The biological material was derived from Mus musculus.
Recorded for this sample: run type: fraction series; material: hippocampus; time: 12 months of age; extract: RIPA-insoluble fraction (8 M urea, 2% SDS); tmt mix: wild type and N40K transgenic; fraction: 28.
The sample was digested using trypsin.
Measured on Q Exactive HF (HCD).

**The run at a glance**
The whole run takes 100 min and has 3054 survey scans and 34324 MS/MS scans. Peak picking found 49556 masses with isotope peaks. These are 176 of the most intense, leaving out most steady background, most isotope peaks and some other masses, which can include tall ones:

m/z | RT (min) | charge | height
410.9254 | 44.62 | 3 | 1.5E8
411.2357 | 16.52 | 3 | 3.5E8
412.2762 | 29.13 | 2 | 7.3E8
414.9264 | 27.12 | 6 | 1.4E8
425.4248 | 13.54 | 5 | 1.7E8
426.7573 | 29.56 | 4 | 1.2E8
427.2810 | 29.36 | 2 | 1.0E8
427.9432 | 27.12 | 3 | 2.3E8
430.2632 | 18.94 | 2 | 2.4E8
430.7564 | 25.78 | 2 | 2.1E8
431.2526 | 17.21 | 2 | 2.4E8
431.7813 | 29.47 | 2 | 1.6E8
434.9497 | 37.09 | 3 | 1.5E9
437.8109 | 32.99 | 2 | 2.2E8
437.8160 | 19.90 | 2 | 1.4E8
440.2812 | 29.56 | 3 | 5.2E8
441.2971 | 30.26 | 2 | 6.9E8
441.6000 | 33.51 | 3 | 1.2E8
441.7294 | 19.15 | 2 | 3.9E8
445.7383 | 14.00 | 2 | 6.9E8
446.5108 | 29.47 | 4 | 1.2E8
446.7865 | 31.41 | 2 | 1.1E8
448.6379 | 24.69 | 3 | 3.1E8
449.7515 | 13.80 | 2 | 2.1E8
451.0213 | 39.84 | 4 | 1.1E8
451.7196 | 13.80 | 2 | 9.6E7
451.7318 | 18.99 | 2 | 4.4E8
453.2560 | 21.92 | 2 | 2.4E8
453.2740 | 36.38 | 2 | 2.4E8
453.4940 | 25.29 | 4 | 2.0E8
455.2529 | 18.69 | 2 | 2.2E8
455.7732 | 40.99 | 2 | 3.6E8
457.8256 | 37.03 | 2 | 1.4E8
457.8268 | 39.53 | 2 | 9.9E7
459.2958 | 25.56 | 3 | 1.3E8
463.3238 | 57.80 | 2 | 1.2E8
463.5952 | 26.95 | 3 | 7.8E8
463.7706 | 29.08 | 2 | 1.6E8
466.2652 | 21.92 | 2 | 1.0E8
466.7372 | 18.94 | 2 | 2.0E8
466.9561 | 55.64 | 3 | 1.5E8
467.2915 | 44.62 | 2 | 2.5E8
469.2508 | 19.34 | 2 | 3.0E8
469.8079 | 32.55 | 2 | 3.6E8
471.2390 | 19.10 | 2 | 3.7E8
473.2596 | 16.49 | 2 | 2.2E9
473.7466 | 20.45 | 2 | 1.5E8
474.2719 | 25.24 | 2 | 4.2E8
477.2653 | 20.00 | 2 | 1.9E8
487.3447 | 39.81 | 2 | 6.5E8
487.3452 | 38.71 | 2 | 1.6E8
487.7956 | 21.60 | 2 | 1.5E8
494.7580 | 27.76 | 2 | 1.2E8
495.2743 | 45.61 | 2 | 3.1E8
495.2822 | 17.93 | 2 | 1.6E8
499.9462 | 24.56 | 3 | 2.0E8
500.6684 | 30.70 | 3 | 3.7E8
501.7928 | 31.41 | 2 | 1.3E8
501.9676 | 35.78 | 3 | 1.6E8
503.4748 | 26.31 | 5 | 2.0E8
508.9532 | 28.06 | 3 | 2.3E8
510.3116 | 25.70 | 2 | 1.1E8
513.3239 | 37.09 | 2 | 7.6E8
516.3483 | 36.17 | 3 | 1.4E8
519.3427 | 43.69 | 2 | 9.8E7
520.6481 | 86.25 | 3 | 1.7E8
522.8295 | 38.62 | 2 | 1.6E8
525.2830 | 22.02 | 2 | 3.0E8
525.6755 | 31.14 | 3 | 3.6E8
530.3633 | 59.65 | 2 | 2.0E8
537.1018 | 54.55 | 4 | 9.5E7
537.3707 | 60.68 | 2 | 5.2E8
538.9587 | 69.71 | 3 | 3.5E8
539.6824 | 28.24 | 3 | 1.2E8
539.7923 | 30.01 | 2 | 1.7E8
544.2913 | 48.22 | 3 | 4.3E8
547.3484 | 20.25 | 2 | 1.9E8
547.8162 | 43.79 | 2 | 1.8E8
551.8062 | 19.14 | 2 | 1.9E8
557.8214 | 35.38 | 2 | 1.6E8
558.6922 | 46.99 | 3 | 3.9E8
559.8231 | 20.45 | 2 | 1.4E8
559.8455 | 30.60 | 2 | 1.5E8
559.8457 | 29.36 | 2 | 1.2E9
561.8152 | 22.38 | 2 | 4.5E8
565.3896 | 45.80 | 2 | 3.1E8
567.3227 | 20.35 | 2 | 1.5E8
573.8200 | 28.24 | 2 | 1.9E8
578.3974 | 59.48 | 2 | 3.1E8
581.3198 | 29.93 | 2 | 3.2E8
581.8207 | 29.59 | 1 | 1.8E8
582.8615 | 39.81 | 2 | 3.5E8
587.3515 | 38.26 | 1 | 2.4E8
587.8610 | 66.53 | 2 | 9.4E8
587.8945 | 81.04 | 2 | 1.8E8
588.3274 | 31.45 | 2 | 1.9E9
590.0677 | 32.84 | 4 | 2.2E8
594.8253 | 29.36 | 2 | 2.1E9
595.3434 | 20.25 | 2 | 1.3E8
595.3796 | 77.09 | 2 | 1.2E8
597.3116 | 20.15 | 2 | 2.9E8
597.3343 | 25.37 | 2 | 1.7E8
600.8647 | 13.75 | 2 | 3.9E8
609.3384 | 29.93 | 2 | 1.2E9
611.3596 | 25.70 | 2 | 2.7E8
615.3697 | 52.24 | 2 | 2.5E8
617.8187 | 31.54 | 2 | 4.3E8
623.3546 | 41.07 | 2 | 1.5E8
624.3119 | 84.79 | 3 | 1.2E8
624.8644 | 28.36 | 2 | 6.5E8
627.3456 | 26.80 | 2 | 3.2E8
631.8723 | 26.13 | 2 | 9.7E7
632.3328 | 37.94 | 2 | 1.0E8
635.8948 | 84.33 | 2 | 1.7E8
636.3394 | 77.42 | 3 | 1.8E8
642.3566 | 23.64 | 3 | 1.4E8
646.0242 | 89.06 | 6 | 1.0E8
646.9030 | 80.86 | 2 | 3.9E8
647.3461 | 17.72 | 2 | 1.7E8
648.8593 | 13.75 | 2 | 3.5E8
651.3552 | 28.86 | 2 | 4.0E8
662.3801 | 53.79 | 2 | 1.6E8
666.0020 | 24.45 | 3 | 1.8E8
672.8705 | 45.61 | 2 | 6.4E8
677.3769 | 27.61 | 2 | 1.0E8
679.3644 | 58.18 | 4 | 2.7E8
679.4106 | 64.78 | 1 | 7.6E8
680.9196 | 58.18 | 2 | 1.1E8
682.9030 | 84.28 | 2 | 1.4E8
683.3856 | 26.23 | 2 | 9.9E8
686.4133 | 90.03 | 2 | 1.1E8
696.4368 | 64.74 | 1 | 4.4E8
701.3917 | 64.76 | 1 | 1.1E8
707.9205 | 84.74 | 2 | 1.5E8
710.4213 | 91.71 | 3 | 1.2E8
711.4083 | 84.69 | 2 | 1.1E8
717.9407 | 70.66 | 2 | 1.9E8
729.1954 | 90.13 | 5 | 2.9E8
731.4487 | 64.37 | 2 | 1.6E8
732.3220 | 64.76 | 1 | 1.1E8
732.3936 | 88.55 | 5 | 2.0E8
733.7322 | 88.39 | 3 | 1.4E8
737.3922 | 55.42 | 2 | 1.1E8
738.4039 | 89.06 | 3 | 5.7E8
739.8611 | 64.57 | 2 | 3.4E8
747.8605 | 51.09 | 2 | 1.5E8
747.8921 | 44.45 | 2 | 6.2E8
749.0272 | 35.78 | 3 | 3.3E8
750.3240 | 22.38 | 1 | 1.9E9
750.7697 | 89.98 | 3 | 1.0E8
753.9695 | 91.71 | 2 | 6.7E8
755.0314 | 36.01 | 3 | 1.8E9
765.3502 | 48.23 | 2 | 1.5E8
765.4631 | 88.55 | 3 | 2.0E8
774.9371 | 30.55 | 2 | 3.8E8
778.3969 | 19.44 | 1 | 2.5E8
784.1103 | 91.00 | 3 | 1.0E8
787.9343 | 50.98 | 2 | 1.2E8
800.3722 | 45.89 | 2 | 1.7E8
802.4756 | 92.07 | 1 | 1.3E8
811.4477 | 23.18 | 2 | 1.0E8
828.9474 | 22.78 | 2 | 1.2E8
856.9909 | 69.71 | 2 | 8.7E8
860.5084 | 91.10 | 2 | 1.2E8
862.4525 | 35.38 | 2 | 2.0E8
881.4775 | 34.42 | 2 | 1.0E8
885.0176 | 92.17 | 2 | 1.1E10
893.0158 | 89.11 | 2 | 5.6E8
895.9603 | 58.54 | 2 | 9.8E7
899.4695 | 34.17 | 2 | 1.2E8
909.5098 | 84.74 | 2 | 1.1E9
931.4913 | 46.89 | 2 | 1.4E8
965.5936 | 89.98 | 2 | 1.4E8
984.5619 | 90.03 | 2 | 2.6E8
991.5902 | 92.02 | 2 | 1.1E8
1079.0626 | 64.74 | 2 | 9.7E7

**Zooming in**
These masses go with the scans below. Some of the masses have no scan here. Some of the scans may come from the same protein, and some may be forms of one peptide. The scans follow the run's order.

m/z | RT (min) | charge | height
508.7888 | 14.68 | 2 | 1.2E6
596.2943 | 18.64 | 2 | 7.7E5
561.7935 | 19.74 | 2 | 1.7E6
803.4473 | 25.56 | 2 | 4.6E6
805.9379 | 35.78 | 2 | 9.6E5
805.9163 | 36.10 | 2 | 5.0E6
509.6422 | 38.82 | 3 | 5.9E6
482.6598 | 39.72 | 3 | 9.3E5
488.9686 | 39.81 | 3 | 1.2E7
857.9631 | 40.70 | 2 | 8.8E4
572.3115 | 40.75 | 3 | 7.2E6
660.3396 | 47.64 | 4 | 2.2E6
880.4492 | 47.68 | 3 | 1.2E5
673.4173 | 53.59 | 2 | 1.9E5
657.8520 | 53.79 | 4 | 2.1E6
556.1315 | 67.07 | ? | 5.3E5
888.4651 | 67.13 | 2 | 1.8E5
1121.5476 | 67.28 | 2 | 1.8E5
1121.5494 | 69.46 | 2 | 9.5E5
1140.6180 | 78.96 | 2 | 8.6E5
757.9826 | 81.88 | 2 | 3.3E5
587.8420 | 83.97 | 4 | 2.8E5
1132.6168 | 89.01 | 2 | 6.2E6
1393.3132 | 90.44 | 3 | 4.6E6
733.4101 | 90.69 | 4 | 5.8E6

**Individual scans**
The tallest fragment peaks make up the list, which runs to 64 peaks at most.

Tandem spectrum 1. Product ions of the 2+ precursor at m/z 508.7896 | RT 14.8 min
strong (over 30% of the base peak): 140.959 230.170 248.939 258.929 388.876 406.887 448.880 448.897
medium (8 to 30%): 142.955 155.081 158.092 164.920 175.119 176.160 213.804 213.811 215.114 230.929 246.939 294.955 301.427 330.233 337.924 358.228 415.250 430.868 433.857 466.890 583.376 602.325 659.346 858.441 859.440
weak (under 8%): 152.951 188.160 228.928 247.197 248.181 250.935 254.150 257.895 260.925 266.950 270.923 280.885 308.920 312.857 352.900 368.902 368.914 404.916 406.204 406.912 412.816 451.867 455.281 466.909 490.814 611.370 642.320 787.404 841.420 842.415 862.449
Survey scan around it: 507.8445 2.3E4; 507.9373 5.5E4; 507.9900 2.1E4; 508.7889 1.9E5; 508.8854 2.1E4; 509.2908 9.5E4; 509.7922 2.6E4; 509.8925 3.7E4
Marked peaks: 230.170 = tag ion, 175.119 = y1, 415.250 = b2, 158.092 = y1-17, 358.228 = b1, 659.346 = y7, 330.233 = a1, 215.114 = y2-17, 602.325 = y6, 583.376 = a4, 406.204 = y4, 611.370 = b4, 642.320 = y7-17
Candidate sequences: {"[TMT6plex]-QGPVSSGR": "fairly high, 95%"}

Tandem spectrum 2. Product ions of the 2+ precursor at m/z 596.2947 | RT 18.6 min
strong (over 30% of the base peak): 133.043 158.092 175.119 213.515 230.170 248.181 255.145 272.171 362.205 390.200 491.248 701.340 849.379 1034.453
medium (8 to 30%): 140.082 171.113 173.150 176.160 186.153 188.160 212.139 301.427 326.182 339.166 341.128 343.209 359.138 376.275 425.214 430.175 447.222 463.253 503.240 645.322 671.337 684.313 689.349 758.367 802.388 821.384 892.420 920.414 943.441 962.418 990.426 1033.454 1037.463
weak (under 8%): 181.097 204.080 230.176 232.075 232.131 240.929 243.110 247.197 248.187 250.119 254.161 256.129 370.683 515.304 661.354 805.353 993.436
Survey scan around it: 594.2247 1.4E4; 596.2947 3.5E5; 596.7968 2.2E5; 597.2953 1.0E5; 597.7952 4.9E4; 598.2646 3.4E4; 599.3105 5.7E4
Marked peaks: 230.170 = tag ion, 255.145 = y2-17, 491.248 = b2, 390.200 = b1, 175.119 = y1, 701.340 = y6, 362.205 = a1, 272.171 = y2, 158.092 = y1-17, 133.043 = C(cam) immonium, 849.379 = b5, 463.253 = a2, 689.349 = b4, 821.384 = a5, 341.128 = int. PTC[Carbamidomethyl]-18, 671.337 = b4-18, 326.182 = y3-17, 430.175 = int. PTC[Carbamidomethyl]A, 359.138 = int. PTC[Carbamidomethyl], 802.388 = y7, 920.414 = b6, 343.209 = y3, 892.420 = a6, 503.240 = y4, 684.313 = y6-17, 204.080 = int. C[Carbamidomethyl]A-28, 232.075 = int. C[Carbamidomethyl]A, 661.354 = a4, 254.161 = y2-18
Candidate sequences: {"[TMT6plex]-C[Carbamidomethyl]TPTC[Carbamidomethyl]APR": "high, 99%"}

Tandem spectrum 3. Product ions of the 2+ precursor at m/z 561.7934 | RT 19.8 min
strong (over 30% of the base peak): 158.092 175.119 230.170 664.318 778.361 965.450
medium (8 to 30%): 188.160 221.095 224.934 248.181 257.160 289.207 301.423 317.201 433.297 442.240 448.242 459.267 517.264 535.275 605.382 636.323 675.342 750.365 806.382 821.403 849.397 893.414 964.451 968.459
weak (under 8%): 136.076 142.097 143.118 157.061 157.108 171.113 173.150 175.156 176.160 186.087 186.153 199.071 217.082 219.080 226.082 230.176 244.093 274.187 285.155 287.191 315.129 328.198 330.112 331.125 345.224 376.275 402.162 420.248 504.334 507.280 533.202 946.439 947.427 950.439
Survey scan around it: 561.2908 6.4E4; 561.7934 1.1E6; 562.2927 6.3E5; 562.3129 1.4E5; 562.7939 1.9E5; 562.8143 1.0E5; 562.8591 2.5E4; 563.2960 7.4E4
Marked peaks: 175.119 = y1, 778.361 = b5, 230.170 = tag ion, 664.318 = b4, 158.092 = y1-17, 849.397 = b6, 459.267 = y4, 535.275 = b3, 448.242 = b2, 317.201 = b1, 821.403 = a6, 257.160 = y2-17, 442.240 = y4-17, 750.365 = a5, 636.323 = a4, 517.264 = b3-18, 675.342 = y6, 289.207 = a1, 806.382 = y7, 331.125 = int. SEN, 402.162 = int. SENA, 345.224 = y3, 143.118 = int. AV-28, 274.187 = y2, 285.155 = int. NAV, 507.280 = a3, 186.087 = int. NA, 217.082 = int. SE, 226.082 = int. EN-18, 199.071 = int. SE-18, 219.080 = int. MS, 244.093 = int. EN, 420.248 = a2, 157.108 = y1-18, 328.198 = y3-17, 315.129 = int. ENA, 171.113 = int. AV
Candidate sequences: {"[TMT6plex]-SMSENAVR": "high, 99%"}

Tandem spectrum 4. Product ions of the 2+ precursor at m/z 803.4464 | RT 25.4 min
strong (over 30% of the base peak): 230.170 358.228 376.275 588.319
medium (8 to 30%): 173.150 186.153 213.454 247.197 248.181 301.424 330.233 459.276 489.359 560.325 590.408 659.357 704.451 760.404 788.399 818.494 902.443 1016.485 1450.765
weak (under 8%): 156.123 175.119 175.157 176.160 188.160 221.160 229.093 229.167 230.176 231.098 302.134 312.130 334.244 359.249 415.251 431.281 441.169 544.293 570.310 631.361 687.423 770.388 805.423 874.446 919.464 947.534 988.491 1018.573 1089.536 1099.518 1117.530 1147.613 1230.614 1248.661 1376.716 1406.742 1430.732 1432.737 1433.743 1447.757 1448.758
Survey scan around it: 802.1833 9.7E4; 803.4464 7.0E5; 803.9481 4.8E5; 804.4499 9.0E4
Marked peaks: 230.170 = tag ion, 376.275 = y1, 358.228 = b1, 588.319 = b3, 330.233 = a1, 788.399 = b5, 659.357 = b4, 1016.485 = b7, 489.359 = y2, 459.276 = b2, 902.443 = b6, 818.494 = y5, 560.325 = a3, 590.408 = y3, 704.451 = y4, 760.404 = a5, 947.534 = y6, 431.281 = a2, 1117.530 = b8, 1018.573 = y7, 1248.661 = y9, 1147.613 = y8, 631.361 = a4, 1089.536 = a8, 988.491 = a7, 229.093 = int. NN, 1230.614 = b9, 1099.518 = b8-18, 231.098 = int. TE, 302.134 = int. TEA, 874.446 = a6, 687.423 = y4-17, 570.310 = b3-18, 359.249 = y1-17, 770.388 = b5-18
Candidate sequences: {"[TMT6plex]-QTEAENNTLK[TMT6plex]": "high, 99%"}

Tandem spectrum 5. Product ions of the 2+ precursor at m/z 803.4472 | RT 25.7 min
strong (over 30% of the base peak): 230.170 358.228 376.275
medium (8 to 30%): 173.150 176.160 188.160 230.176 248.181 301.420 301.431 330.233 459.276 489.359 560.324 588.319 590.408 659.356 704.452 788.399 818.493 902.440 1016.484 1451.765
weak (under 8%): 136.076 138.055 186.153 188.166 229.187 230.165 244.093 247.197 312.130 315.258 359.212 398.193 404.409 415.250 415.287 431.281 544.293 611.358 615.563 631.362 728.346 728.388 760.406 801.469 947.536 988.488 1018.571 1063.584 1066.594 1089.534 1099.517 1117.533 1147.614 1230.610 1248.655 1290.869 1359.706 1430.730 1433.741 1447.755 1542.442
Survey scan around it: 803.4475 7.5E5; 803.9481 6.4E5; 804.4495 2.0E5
The same precursor as scan 4 and at about the same time. Recurring here: that scan's y2, y3, y4, y5, y6, y7, y8 and y9.
Marked peaks: 230.170 = tag ion, 376.275 = y1, 358.228 = b1, 588.319 = b3, 330.233 = a1, 659.356 = b4, 459.276 = b2, 489.359 = y2, 788.399 = b5, 590.408 = y3, 560.324 = a3, 902.440 = b6, 1016.484 = b7, 704.452 = y4, 818.493 = y5, 1018.571 = y7, 1230.610 = b9, 631.362 = a4, 760.406 = a5, 1089.534 = a8, 431.281 = a2, 1099.517 = b8-18, 1147.614 = y8, 1117.533 = b8, 1248.655 = y9, 988.488 = a7, 947.536 = y6, 244.093 = int. EN, 801.469 = y5-17
Candidate sequences: {"[TMT6plex]-QTEAENNTLK[TMT6plex]": "high, 99%"}

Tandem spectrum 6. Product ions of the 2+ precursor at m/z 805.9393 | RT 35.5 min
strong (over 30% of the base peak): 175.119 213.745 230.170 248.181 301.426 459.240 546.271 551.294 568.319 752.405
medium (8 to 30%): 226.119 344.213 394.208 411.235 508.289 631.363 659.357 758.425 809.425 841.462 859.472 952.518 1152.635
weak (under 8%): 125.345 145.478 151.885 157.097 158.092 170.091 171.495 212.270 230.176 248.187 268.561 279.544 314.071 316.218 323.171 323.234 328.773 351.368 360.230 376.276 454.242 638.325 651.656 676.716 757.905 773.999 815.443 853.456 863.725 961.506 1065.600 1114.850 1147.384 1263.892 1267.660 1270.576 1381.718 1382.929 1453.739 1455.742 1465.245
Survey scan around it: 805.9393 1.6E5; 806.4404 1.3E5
Marked peaks: 230.170 = tag ion, 459.240 = b2, 551.294 = y5-17, 175.119 = y1, 546.271 = b3, 752.405 = y7, 568.319 = y5, 631.363 = a4, 758.425 = b5, 659.357 = b4, 1152.635 = y11, 859.472 = b6, 344.213 = b1, 841.462 = b6-18, 952.518 = y9, 226.119 = int. PQ, 394.208 = int. PPQA, 323.171 = int. PPQ, 454.242 = y4-17, 316.218 = a1, 853.456 = y8, 1267.660 = y12, 1065.600 = y10, 158.092 = y1-17, 638.325 = y6-17
Candidate sequences: {"[TMT6plex]-NDSIVTPSPPQAR": "high, 99%"}

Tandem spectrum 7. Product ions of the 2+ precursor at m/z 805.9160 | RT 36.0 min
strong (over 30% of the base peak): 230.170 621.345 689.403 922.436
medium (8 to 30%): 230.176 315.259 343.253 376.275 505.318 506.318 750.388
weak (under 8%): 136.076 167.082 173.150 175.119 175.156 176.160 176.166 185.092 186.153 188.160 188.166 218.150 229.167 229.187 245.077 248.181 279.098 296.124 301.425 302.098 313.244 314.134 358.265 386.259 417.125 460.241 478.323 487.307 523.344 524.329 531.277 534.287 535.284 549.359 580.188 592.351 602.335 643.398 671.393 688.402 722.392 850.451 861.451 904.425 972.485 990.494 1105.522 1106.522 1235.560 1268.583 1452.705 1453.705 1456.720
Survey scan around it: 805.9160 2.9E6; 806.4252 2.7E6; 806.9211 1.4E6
Marked peaks: 230.170 = tag ion, 689.403 = y4, 922.436 = b6, 621.345 = b3, 343.253 = b1, 376.275 = y1, 315.259 = a1, 506.318 = b2, 505.318 = y2, 750.388 = b4, 592.351 = y3, 671.393 = y4-18, 990.494 = y7, 478.323 = a2, 722.392 = a4, 861.451 = y6, 136.076 = Y immonium, 1268.583 = y9, 279.098 = int. YD, 1106.522 = b8, 314.134 = int. PSE, 1105.522 = y8, 185.092 = int. PS, 296.124 = int. PSE-18, 904.425 = b6-18, 245.077 = int. DE, 302.098 = int. DEG, 1235.560 = b9, 487.307 = y2-18, 167.082 = int. PS-18, 972.485 = y7-18, 417.125 = int. DEGD, 358.265 = y1-18
Candidate sequences: {"[TMT6plex]-LYDEGDPSEK[TMT6plex]": "fairly high, 90%"}

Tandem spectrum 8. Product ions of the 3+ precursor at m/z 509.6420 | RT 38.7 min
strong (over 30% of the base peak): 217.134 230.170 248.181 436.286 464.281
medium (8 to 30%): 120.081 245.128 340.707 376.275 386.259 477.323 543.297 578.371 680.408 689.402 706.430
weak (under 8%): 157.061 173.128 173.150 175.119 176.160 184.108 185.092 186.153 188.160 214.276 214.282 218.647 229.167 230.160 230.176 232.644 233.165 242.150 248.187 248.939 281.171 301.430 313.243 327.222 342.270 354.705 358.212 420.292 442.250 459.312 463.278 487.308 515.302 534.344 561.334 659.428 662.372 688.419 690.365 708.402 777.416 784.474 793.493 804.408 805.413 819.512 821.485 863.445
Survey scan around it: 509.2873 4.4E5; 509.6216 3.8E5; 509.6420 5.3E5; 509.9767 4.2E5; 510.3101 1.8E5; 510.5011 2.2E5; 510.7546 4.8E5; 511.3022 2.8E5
Marked peaks: 464.281 = b2, 230.170 = tag ion, 436.286 = a2, 217.134 = int. PF-28, 120.081 = F immonium, 376.275 = y1, 578.371 = y3, 477.323 = y2, 245.128 = int. PF, 689.402 = y4-17, 706.430 = y4, 680.408 = a4, 459.312 = y2-18, 708.402 = b4, 232.644 = b2(2+), 819.512 = y5, 281.171 = b3(2+), 688.419 = y4-18, 354.705 = b4(2+), 793.493 = a5, 561.334 = b3, 327.222 = b1, 821.485 = b5, 358.212 = int. PFL, 242.150 = int. LQ, 230.160 = y2-18(2+)
Candidate sequences: {"[TMT6plex]-PHPFLQTTK[TMT6plex]": "high, 99%"}

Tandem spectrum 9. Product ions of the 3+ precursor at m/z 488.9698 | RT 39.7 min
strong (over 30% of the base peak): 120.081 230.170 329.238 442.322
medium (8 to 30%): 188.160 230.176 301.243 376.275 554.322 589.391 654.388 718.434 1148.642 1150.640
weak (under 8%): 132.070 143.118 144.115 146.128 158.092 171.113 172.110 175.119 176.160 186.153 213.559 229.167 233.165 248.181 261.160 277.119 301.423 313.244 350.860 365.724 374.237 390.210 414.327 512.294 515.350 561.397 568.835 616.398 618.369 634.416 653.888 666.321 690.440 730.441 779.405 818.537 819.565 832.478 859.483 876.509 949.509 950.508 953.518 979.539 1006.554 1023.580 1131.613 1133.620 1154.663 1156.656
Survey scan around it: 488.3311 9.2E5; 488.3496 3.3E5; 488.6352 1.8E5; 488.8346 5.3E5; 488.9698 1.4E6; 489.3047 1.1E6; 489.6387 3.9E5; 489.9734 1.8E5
Marked peaks: 230.170 = tag ion, 442.322 = b2, 329.238 = b1, 120.081 = F immonium, 376.275 = y1, 589.391 = b3, 301.243 = a1, 718.434 = b4, 730.441 = y4-17, 515.350 = y2-17, 374.237 = y4(2+), 568.835 = y7(2+), 616.398 = y3-17, 233.165 = int. IF-28, 1006.554 = y6-17, 832.478 = b5, 690.440 = a4, 1023.580 = y6, 414.327 = a2, 859.483 = y5-17, 561.397 = a3, 277.119 = int. FE, 512.294 = y6(2+), 261.160 = int. IF, 876.509 = y5, 365.724 = y4-17(2+)
Candidate sequences: {"[TMT6plex]-VIFENTRK[TMT6plex]": "high, 99%"}

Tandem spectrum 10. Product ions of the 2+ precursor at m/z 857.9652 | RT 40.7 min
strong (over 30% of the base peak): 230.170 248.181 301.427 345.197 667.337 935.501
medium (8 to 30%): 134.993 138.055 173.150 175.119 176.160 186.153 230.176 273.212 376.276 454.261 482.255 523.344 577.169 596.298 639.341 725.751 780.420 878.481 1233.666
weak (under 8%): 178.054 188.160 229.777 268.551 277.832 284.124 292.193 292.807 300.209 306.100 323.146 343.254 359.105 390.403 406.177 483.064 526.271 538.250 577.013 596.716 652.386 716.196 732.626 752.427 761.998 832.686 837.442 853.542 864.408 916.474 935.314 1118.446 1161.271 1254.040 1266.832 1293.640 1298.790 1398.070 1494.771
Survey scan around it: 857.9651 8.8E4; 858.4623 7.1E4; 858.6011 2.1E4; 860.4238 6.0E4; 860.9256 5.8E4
Marked peaks: 230.170 = tag ion, 345.197 = b1, 667.337 = b5, 935.501 = y6, 523.344 = y2, 376.276 = y1, 596.298 = b4, 639.341 = a5, 780.420 = b6, 1233.666 = y10, 454.261 = a2, 878.481 = y5, 482.255 = b2, 323.146 = int. HGGA, 837.442 = b7, 652.386 = y3, 752.427 = a6, 284.124 = int. GPE
Candidate sequences: {"[TMT6plex]-DHGGALGPEEFK[TMT6plex]": "high, 99%"}

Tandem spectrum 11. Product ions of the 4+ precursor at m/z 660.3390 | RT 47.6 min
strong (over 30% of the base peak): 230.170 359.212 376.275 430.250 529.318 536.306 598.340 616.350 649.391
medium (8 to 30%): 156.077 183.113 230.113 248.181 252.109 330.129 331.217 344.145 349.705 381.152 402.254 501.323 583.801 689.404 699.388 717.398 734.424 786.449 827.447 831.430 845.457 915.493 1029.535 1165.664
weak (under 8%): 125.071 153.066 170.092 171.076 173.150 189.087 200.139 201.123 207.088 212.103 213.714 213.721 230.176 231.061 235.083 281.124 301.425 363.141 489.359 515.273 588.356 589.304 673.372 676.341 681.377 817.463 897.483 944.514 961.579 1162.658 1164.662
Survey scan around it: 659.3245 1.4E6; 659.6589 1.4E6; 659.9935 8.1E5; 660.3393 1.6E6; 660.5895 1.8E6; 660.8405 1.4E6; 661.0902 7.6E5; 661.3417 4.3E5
Marked peaks: 430.250 = b2, 529.318 = b3, 536.306 = y2, 616.350 = b4, 230.170 = tag ion, 649.391 = y3, 598.340 = b4-18, 359.212 = b1, 376.275 = y1, 699.388 = b5-18, 786.449 = y4, 252.109 = int. NH, 845.457 = b6, 717.398 = b5, 402.254 = a2, 1029.535 = y6, 501.323 = a3, 915.493 = y5, 331.217 = a1, 230.113 = int. TQ, 330.129 = int. VDD, 344.145 = int. DDL, 583.801 = y7(2+), 827.447 = b6-18, 381.152 = int. HNE, 689.404 = a5, 363.141 = int. HNE-18, 231.061 = int. DD, 588.356 = a4, 171.076 = int. ST-18, 817.463 = a6, 212.103 = int. TQ-18, 189.087 = int. ST, 897.483 = y5-18, 676.341 = y9(2+), 515.273 = y6(2+)
Candidate sequences: {"[TMT6plex]-EAVSTQVDDLANHNEHLC[Carbamidomethyl]K[TMT6plex]": "high, 99%"}
Looks chimeric with: [TMT6plex]-ETELELK[TMT6plex] [z=2] - 489.359 = y2, 589.304 = b3, 831.430 = b5, 944.514 = b6, 961.579 = y6

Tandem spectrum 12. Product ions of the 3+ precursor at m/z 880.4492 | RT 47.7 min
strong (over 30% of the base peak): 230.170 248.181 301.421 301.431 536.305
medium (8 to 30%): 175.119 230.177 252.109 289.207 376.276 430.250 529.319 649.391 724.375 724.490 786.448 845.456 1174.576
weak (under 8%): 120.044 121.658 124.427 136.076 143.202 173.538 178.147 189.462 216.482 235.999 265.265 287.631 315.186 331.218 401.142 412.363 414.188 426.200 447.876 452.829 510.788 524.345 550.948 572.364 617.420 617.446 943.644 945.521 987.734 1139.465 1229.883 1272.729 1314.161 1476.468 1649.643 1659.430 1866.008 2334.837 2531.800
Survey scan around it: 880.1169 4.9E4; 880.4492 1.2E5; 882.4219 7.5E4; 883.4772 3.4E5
Marked peaks: 230.170 = tag ion, 536.305 = y2, 529.319 = b3, 376.276 = y1, 786.448 = y4, 649.391 = y3, 430.250 = b2, 845.456 = b6, 1174.576 = b9, 724.375 = y10-17(2+), 331.218 = a1
Candidate sequences: {"[TMT6plex]-EAVSTQVDDLANHNEHLC[Carbamidomethyl]K[TMT6plex] at M+1": "fairly high, 85%"}

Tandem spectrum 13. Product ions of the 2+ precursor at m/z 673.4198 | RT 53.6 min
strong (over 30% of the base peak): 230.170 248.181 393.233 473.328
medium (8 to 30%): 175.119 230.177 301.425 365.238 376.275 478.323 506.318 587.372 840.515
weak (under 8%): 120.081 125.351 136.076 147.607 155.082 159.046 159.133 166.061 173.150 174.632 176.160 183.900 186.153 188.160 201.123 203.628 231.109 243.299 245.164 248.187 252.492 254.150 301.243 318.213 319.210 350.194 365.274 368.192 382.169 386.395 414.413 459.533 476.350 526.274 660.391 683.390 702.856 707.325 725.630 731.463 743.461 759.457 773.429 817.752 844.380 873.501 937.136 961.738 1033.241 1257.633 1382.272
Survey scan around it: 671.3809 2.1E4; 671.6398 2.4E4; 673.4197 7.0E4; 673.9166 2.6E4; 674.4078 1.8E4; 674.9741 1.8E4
Marked peaks: 230.170 = tag ion, 393.233 = b1, 473.328 = y2, 365.238 = a1, 506.318 = b2, 376.275 = y1, 840.515 = y6, 587.372 = y3, 478.323 = a2, 368.192 = int. PGVN, 136.076 = Y immonium, 731.463 = a5, 254.150 = int. PGV, 660.391 = b4, 743.461 = y5, 873.501 = b6, 759.457 = b5
Candidate sequences: {"[TMT6plex]-YLPGVNPK[TMT6plex]": "high, 99%"}

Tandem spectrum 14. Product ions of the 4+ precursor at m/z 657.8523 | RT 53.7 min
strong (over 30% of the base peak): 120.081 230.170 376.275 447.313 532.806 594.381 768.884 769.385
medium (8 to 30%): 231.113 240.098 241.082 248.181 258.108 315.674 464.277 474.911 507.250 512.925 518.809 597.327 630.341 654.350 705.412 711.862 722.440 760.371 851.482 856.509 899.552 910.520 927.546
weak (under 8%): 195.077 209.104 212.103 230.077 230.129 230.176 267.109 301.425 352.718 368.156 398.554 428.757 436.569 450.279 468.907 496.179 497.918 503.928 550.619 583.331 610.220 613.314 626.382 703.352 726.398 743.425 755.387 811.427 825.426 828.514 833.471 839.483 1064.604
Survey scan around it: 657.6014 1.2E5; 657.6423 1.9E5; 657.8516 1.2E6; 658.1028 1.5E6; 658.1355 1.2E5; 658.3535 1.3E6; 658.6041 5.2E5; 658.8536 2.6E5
Marked peaks: 447.313 = y2, 376.275 = y1, 594.381 = y3, 120.081 = F immonium, 230.170 = tag ion, 769.385 = b11(2+) iso1, 768.884 = b11(2+), 532.806 = b7(2+), 711.862 = b10(2+), 927.546 = b6, 464.277 = b6(2+), 474.911 = b10(3+), 705.412 = y4-17, 630.341 = b3, 597.327 = b8(2+), 722.440 = y4, 851.482 = y5, 240.098 = int. QE-18, 654.350 = b9(2+), 760.371 = b11-17(2+), 258.108 = int. QE, 856.509 = b5, 899.552 = a6, 512.925 = b11(3+), 315.674 = b3(2+), 910.520 = b6-17, 613.314 = b3-17, 428.757 = b5(2+), 825.426 = b12(2+), 230.077 = int. ND, 828.514 = a5, 839.483 = b5-17, 496.179 = int. HEND, 703.352 = b10-17(2+), 1064.604 = b7, 267.109 = int. HE, 726.398 = b4-17, 550.619 = b12(3+), 833.471 = y5-18, 209.104 = int. AH, 436.569 = b9(3+), 398.554 = b8(3+), 743.425 = b4
Candidate sequences: {"[TMT6plex]-ERDILAHENDNLQEQFAK[TMT6plex]": "high, 98%"}

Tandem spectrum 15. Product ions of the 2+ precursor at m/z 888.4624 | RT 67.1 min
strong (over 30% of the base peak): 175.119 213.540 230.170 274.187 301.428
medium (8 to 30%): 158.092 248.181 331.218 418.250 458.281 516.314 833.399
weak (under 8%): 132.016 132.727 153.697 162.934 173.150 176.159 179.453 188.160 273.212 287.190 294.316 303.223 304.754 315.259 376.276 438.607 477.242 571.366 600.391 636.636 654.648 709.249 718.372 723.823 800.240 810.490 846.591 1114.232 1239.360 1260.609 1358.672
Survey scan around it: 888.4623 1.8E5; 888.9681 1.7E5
Marked peaks: 230.170 = tag ion, 274.187 = y2, 175.119 = y1, 331.218 = b1, 516.314 = y4, 418.250 = b2, 158.092 = y1-17, 833.399 = y7, 303.223 = a1, 718.372 = y6, 1260.609 = b10, 810.490 = b6-18, 1358.672 = y12
Candidate sequences: {"[TMT6plex]-TSPISLDDSDIEVR": "fairly high, 85%"}

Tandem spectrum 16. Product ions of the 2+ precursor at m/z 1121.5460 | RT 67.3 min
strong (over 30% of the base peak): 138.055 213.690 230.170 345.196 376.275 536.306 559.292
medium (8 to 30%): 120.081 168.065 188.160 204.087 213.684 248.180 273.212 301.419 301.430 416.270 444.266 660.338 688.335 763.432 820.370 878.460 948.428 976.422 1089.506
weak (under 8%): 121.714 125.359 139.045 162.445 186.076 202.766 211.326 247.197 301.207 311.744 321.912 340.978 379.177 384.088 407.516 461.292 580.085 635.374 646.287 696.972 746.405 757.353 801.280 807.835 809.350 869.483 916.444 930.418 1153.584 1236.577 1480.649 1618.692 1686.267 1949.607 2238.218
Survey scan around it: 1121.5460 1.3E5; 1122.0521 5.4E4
Marked peaks: 230.170 = tag ion, 345.196 = b1, 559.292 = b3, 536.306 = y2, 376.275 = y1, 976.422 = b6, 763.432 = y4, 948.428 = a6, 416.270 = a2, 1089.506 = b7, 878.460 = y5, 688.335 = b4, 444.266 = b2, 120.081 = F immonium, 660.338 = a4, 635.374 = y3, 746.405 = y4-17, 1153.584 = y7, 1236.577 = b8
Candidate sequences: {"[TMT6plex]-DVDEC[Carbamidomethyl]QLFQDQVC[Carbamidomethyl]K[TMT6plex]": "high, 99%"}

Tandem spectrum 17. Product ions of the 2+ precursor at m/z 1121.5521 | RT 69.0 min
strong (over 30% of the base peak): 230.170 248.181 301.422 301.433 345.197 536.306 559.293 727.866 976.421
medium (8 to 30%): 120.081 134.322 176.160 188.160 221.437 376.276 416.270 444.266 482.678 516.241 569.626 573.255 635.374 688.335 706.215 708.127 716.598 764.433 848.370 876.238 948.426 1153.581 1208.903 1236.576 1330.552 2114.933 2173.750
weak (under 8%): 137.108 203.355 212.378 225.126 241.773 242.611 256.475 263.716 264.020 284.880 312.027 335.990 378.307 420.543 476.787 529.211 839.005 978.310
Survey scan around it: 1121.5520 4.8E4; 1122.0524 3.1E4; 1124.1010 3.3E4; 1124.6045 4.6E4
Same precursor as scan 16, but 2 min later. Recurring here: scan 16's b3, b4, b6, b8, y1, y2, y3 and y7.
Marked peaks: 230.170 = tag ion, 345.197 = b1, 559.293 = b3, 976.421 = b6, 536.306 = y2, 376.276 = y1, 848.370 = b5, 688.335 = b4, 635.374 = y3, 444.266 = b2, 1236.576 = b8, 1153.581 = y7, 948.426 = a6, 416.270 = a2, 120.081 = F immonium
Candidate sequences: {"[TMT6plex]-DVDEC[Carbamidomethyl]QLFQDQVC[Carbamidomethyl]K[TMT6plex]": "high, 99%"}

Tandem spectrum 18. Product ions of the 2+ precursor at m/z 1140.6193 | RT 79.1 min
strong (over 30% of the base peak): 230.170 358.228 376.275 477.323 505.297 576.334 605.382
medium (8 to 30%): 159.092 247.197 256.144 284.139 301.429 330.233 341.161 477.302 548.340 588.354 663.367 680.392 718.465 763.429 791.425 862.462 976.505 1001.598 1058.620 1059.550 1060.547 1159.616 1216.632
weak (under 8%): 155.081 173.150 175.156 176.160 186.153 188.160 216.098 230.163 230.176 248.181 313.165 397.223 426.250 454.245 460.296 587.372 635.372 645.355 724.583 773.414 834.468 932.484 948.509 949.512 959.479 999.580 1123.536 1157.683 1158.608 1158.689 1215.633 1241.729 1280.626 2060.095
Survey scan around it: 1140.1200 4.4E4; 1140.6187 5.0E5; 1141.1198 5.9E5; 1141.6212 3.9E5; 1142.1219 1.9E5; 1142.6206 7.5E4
Marked peaks: 230.170 = tag ion, 358.228 = b1, 505.297 = b2, 376.275 = y1, 576.334 = b3, 605.382 = y3, 477.323 = y2, 330.233 = a1, 791.425 = b5, 976.505 = b7, 663.367 = b4, 862.462 = b6, 1058.620 = y7, 477.302 = a2, 718.465 = y4, 341.161 = int. GPW, 1001.598 = y6, 284.139 = int. PW, 588.354 = y3-17, 159.092 = W immonium, 256.144 = int. PW-28, 1216.632 = b10-64 iso1, 548.340 = a3, 763.429 = a5, 1215.633 = b10-64, 155.081 = int. GP, 635.372 = a4, 587.372 = y3-18, 1158.608 = b9-64, 949.512 = a7 iso1, 948.509 = a7, 959.479 = b7-17, 645.355 = b4-18, 773.414 = b5-18, 1123.536 = b8, 397.223 = int. PWI, 460.296 = y2-17, 216.098 = int. SQ, 454.245 = int. GPWI, 834.468 = a6, 1157.683 = y8
Candidate sequences: {"[TMT6plex]-QFASQANM[Oxidation]VGPWIQTK[TMT6plex]": "high, 99%"}

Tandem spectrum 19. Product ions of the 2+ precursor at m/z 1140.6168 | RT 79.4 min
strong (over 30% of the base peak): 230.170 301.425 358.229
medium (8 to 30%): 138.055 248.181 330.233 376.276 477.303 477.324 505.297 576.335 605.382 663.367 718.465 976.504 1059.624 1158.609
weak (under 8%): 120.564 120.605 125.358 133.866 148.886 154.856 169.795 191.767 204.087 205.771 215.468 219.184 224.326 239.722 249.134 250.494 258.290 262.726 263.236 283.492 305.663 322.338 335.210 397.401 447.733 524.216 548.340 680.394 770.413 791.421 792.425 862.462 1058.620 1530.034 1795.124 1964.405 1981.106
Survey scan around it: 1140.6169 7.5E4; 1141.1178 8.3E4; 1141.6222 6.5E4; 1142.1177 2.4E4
Same precursor as scan 18 and at about the same time. Recurring here: scan 18's b5, b6, b7, y1, y2, y3, y4 and y7.
Marked peaks: 230.170 = tag ion, 358.229 = b1, 376.276 = y1, 505.297 = b2, 477.324 = y2, 605.382 = y3, 663.367 = b4, 330.233 = a1, 576.335 = b3, 718.465 = y4, 976.504 = b7, 1158.609 = b9-64, 477.303 = a2, 1059.624 = y7 iso1, 1058.620 = y7, 862.462 = b6, 792.425 = b5 iso1, 791.421 = b5, 548.340 = a3
Candidate sequences: {"[TMT6plex]-QFASQANM[Oxidation]VGPWIQTK[TMT6plex]": "high, 99%"}

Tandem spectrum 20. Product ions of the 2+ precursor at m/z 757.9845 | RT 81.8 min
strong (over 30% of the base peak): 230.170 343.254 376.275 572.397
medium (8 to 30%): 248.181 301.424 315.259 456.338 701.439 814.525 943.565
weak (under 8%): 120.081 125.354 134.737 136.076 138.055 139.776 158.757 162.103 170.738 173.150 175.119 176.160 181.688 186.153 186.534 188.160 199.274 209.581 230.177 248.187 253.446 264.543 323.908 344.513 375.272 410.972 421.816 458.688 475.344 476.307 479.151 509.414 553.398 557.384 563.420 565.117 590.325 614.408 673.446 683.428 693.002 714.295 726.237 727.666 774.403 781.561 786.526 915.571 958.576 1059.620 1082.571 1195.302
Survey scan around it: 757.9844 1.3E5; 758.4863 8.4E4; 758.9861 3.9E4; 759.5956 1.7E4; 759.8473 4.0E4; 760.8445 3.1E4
Marked peaks: 230.170 = tag ion, 572.397 = y3, 343.254 = b1, 376.275 = y1, 315.259 = a1, 701.439 = b5, 456.338 = b2, 943.565 = b7, 814.525 = b6, 557.384 = b3, 614.408 = b4, 786.526 = a6, 683.428 = b5-18, 958.576 = y7, 915.571 = a7, 673.446 = a5, 1059.620 = y8, 475.344 = y2
Candidate sequences: {"[TMT6plex]-LLTGSLEPVK[TMT6plex]": "high, 99%"}

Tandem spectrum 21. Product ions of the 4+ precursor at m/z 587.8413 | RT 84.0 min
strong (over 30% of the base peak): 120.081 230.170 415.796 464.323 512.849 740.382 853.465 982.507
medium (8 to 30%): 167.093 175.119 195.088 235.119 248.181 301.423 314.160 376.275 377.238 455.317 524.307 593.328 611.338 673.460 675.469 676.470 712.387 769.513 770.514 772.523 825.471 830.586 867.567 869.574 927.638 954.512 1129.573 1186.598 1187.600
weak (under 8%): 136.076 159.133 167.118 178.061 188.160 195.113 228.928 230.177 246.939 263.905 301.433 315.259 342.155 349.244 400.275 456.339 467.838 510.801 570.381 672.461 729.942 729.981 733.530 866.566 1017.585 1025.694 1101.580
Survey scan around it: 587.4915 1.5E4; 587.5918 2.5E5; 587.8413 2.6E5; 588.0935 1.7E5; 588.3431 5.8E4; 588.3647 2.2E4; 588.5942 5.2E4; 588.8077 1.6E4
Marked peaks: 464.323 = y4(2+), 230.170 = tag ion, 740.382 = b4, 120.081 = F immonium, 512.849 = y5(2+), 415.796 = y3(2+), 982.507 = b6, 853.465 = b5, 376.275 = y1, 377.238 = b1, 524.307 = b2, 167.093 = int. GH-28, 611.338 = b3, 830.586 = y3, 195.088 = int. GH, 712.387 = a4, 927.638 = y4, 1187.600 = b8 iso1, 235.119 = int. HP, 1186.598 = b8, 455.317 = int. PK[TMT6plex], 954.512 = a6, 1129.573 = b7, 825.471 = a5, 593.328 = b3-18, 349.244 = a1, 342.155 = int. FGH, 195.113 = int. PP, 1101.580 = a7, 167.118 = int. PP-28, 733.530 = y2
Candidate sequences: {"[TMT6plex]-FFSELEFGHPPPK[TMT6plex]K[TMT6plex] at M+1": "high, 99%"}

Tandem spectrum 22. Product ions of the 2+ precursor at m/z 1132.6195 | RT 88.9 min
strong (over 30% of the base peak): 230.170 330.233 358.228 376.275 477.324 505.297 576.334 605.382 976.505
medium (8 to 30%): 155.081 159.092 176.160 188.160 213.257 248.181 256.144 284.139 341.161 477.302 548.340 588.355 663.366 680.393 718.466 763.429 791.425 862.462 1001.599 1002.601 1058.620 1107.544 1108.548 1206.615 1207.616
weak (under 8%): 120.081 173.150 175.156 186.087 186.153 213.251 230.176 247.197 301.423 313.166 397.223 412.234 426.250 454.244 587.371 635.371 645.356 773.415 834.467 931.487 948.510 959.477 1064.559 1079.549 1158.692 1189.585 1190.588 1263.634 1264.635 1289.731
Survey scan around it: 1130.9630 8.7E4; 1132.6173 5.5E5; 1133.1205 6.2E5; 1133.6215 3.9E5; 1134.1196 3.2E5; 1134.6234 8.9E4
Compared with scan 19, this peptide measures about 15.99 Da lighter. Shared peaks include that scan's b5, b6, b7, y1, y2, y3, y4 and y7.
Marked peaks: 230.170 = tag ion, 358.228 = b1, 505.297 = b2, 477.324 = y2, 976.505 = b7, 376.275 = y1, 605.382 = y3, 576.334 = b3, 330.233 = a1, 791.425 = b5, 663.366 = b4, 1058.620 = y7, 1108.548 = b8 iso1, 284.139 = int. PW, 862.462 = b6, 718.466 = y4, 1107.544 = b8, 477.302 = a2, 341.161 = int. GPW, 159.092 = W immonium, 588.355 = y3-17, 256.144 = int. PW-28, 548.340 = a3, 1207.616 = b9 iso1, 1002.601 = y6 iso1, 1206.615 = b9, 155.081 = int. GP, 1001.599 = y6, 763.429 = a5, 773.415 = b5-18, 635.371 = a4, 1079.549 = a8, 948.510 = a7, 454.244 = int. GPWI, 1264.635 = b10 iso1, 645.356 = b4-18, 1263.634 = b10, 186.087 = int. AN, 959.477 = b7-17, 587.371 = y3-18, 1190.588 = b9-17 iso1, 397.223 = int. PWI, 1189.585 = b9-17, 834.467 = a6, 120.081 = F immonium
Candidate sequences: {"[TMT6plex]-QFASQANMVGPWIQTK[TMT6plex]": "high, 99%"}

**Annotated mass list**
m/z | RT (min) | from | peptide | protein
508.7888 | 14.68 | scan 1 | [TMT6plex]-QGPVSSGR | Ltbp4
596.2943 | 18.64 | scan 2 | [TMT6plex]-C[Carbamidomethyl]TPTC[Carbamidomethyl]APR | a variant or close relative of Ltbp4
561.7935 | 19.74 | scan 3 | [TMT6plex]-SMSENAVR | Mff
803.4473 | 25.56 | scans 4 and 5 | [TMT6plex]-QTEAENNTLK[TMT6plex] | Tsga10
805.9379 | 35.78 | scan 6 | [TMT6plex]-NDSIVTPSPPQAR | Mff
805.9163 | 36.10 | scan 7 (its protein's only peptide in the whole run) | [TMT6plex]-LYDEGDPSEK[TMT6plex] | Nacc1 (rests on one peptide)
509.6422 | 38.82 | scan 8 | [TMT6plex]-PHPFLQTTK[TMT6plex] | Arhgap39
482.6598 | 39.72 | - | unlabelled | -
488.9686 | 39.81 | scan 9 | [TMT6plex]-VIFENTRK[TMT6plex] | Arhgap39
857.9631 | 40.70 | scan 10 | [TMT6plex]-DHGGALGPEEFK[TMT6plex] | Actn4
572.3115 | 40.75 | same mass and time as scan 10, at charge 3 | [TMT6plex]-DHGGALGPEEFK[TMT6plex] | Actn4
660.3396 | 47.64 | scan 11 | [TMT6plex]-EAVSTQVDDLANHNEHLC[Carbamidomethyl]K[TMT6plex] | Tsga10
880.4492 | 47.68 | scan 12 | [TMT6plex]-EAVSTQVDDLANHNEHLC[Carbamidomethyl]K[TMT6plex] at M+1 | Tsga10
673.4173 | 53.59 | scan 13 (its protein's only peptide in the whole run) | [TMT6plex]-YLPGVNPK[TMT6plex] | Mak (rests on one peptide)
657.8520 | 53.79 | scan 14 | [TMT6plex]-ERDILAHENDNLQEQFAK[TMT6plex] | Tsga10
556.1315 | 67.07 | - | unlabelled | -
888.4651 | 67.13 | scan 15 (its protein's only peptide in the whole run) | [TMT6plex]-TSPISLDDSDIEVR | Cep112 (rests on one peptide)
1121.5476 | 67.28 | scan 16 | [TMT6plex]-DVDEC[Carbamidomethyl]QLFQDQVC[Carbamidomethyl]K[TMT6plex] | Ltbp4
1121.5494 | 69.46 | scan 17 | [TMT6plex]-DVDEC[Carbamidomethyl]QLFQDQVC[Carbamidomethyl]K[TMT6plex] | Ltbp4
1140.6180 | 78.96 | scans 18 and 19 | [TMT6plex]-QFASQANM[Oxidation]VGPWIQTK[TMT6plex] | Actn4
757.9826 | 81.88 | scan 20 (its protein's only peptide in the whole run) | [TMT6plex]-LLTGSLEPVK[TMT6plex] | Mterf3 (rests on one peptide)
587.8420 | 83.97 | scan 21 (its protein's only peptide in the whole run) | [TMT6plex]-FFSELEFGHPPPK[TMT6plex]K[TMT6plex] at M+1 | Sorbs2 (or a close relative) (rests on one peptide)
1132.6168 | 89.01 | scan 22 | [TMT6plex]-QFASQANMVGPWIQTK[TMT6plex] | Actn4
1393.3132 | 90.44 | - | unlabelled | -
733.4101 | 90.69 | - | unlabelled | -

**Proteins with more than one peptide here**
- Scans 1, 2, 16 and 17: 3 peptides of Latent-transforming growth factor beta-binding protein 4 (Ltbp4, Q8K4G1) or of its close relatives.
- Scans 3 and 6: 2 peptides of Mitochondrial fission factor (Mff, Q6PCP5). These scans cover residues 129-136 and 144-156 of its 291 residues.
- Scans 4, 5, 11, 12 and 14: 3 peptides of Testis specific 10 (Tsga10, A0A668KLF4). These scans cover residues 90-108, 437-454 and 524-533 of its 781 residues.
- Scans 8 and 9: 2 peptides of Rho GTPase-activating protein 39 (Arhgap39, P59281). These scans cover residues 349-357 and 1079-1086 of its 1107 residues.
- Scans 10, 18, 19 and 22: 2 peptides of Alpha-actinin-4 (Actn4, P57780). These scans cover residues 654-669 and 781-792 of its 912 residues.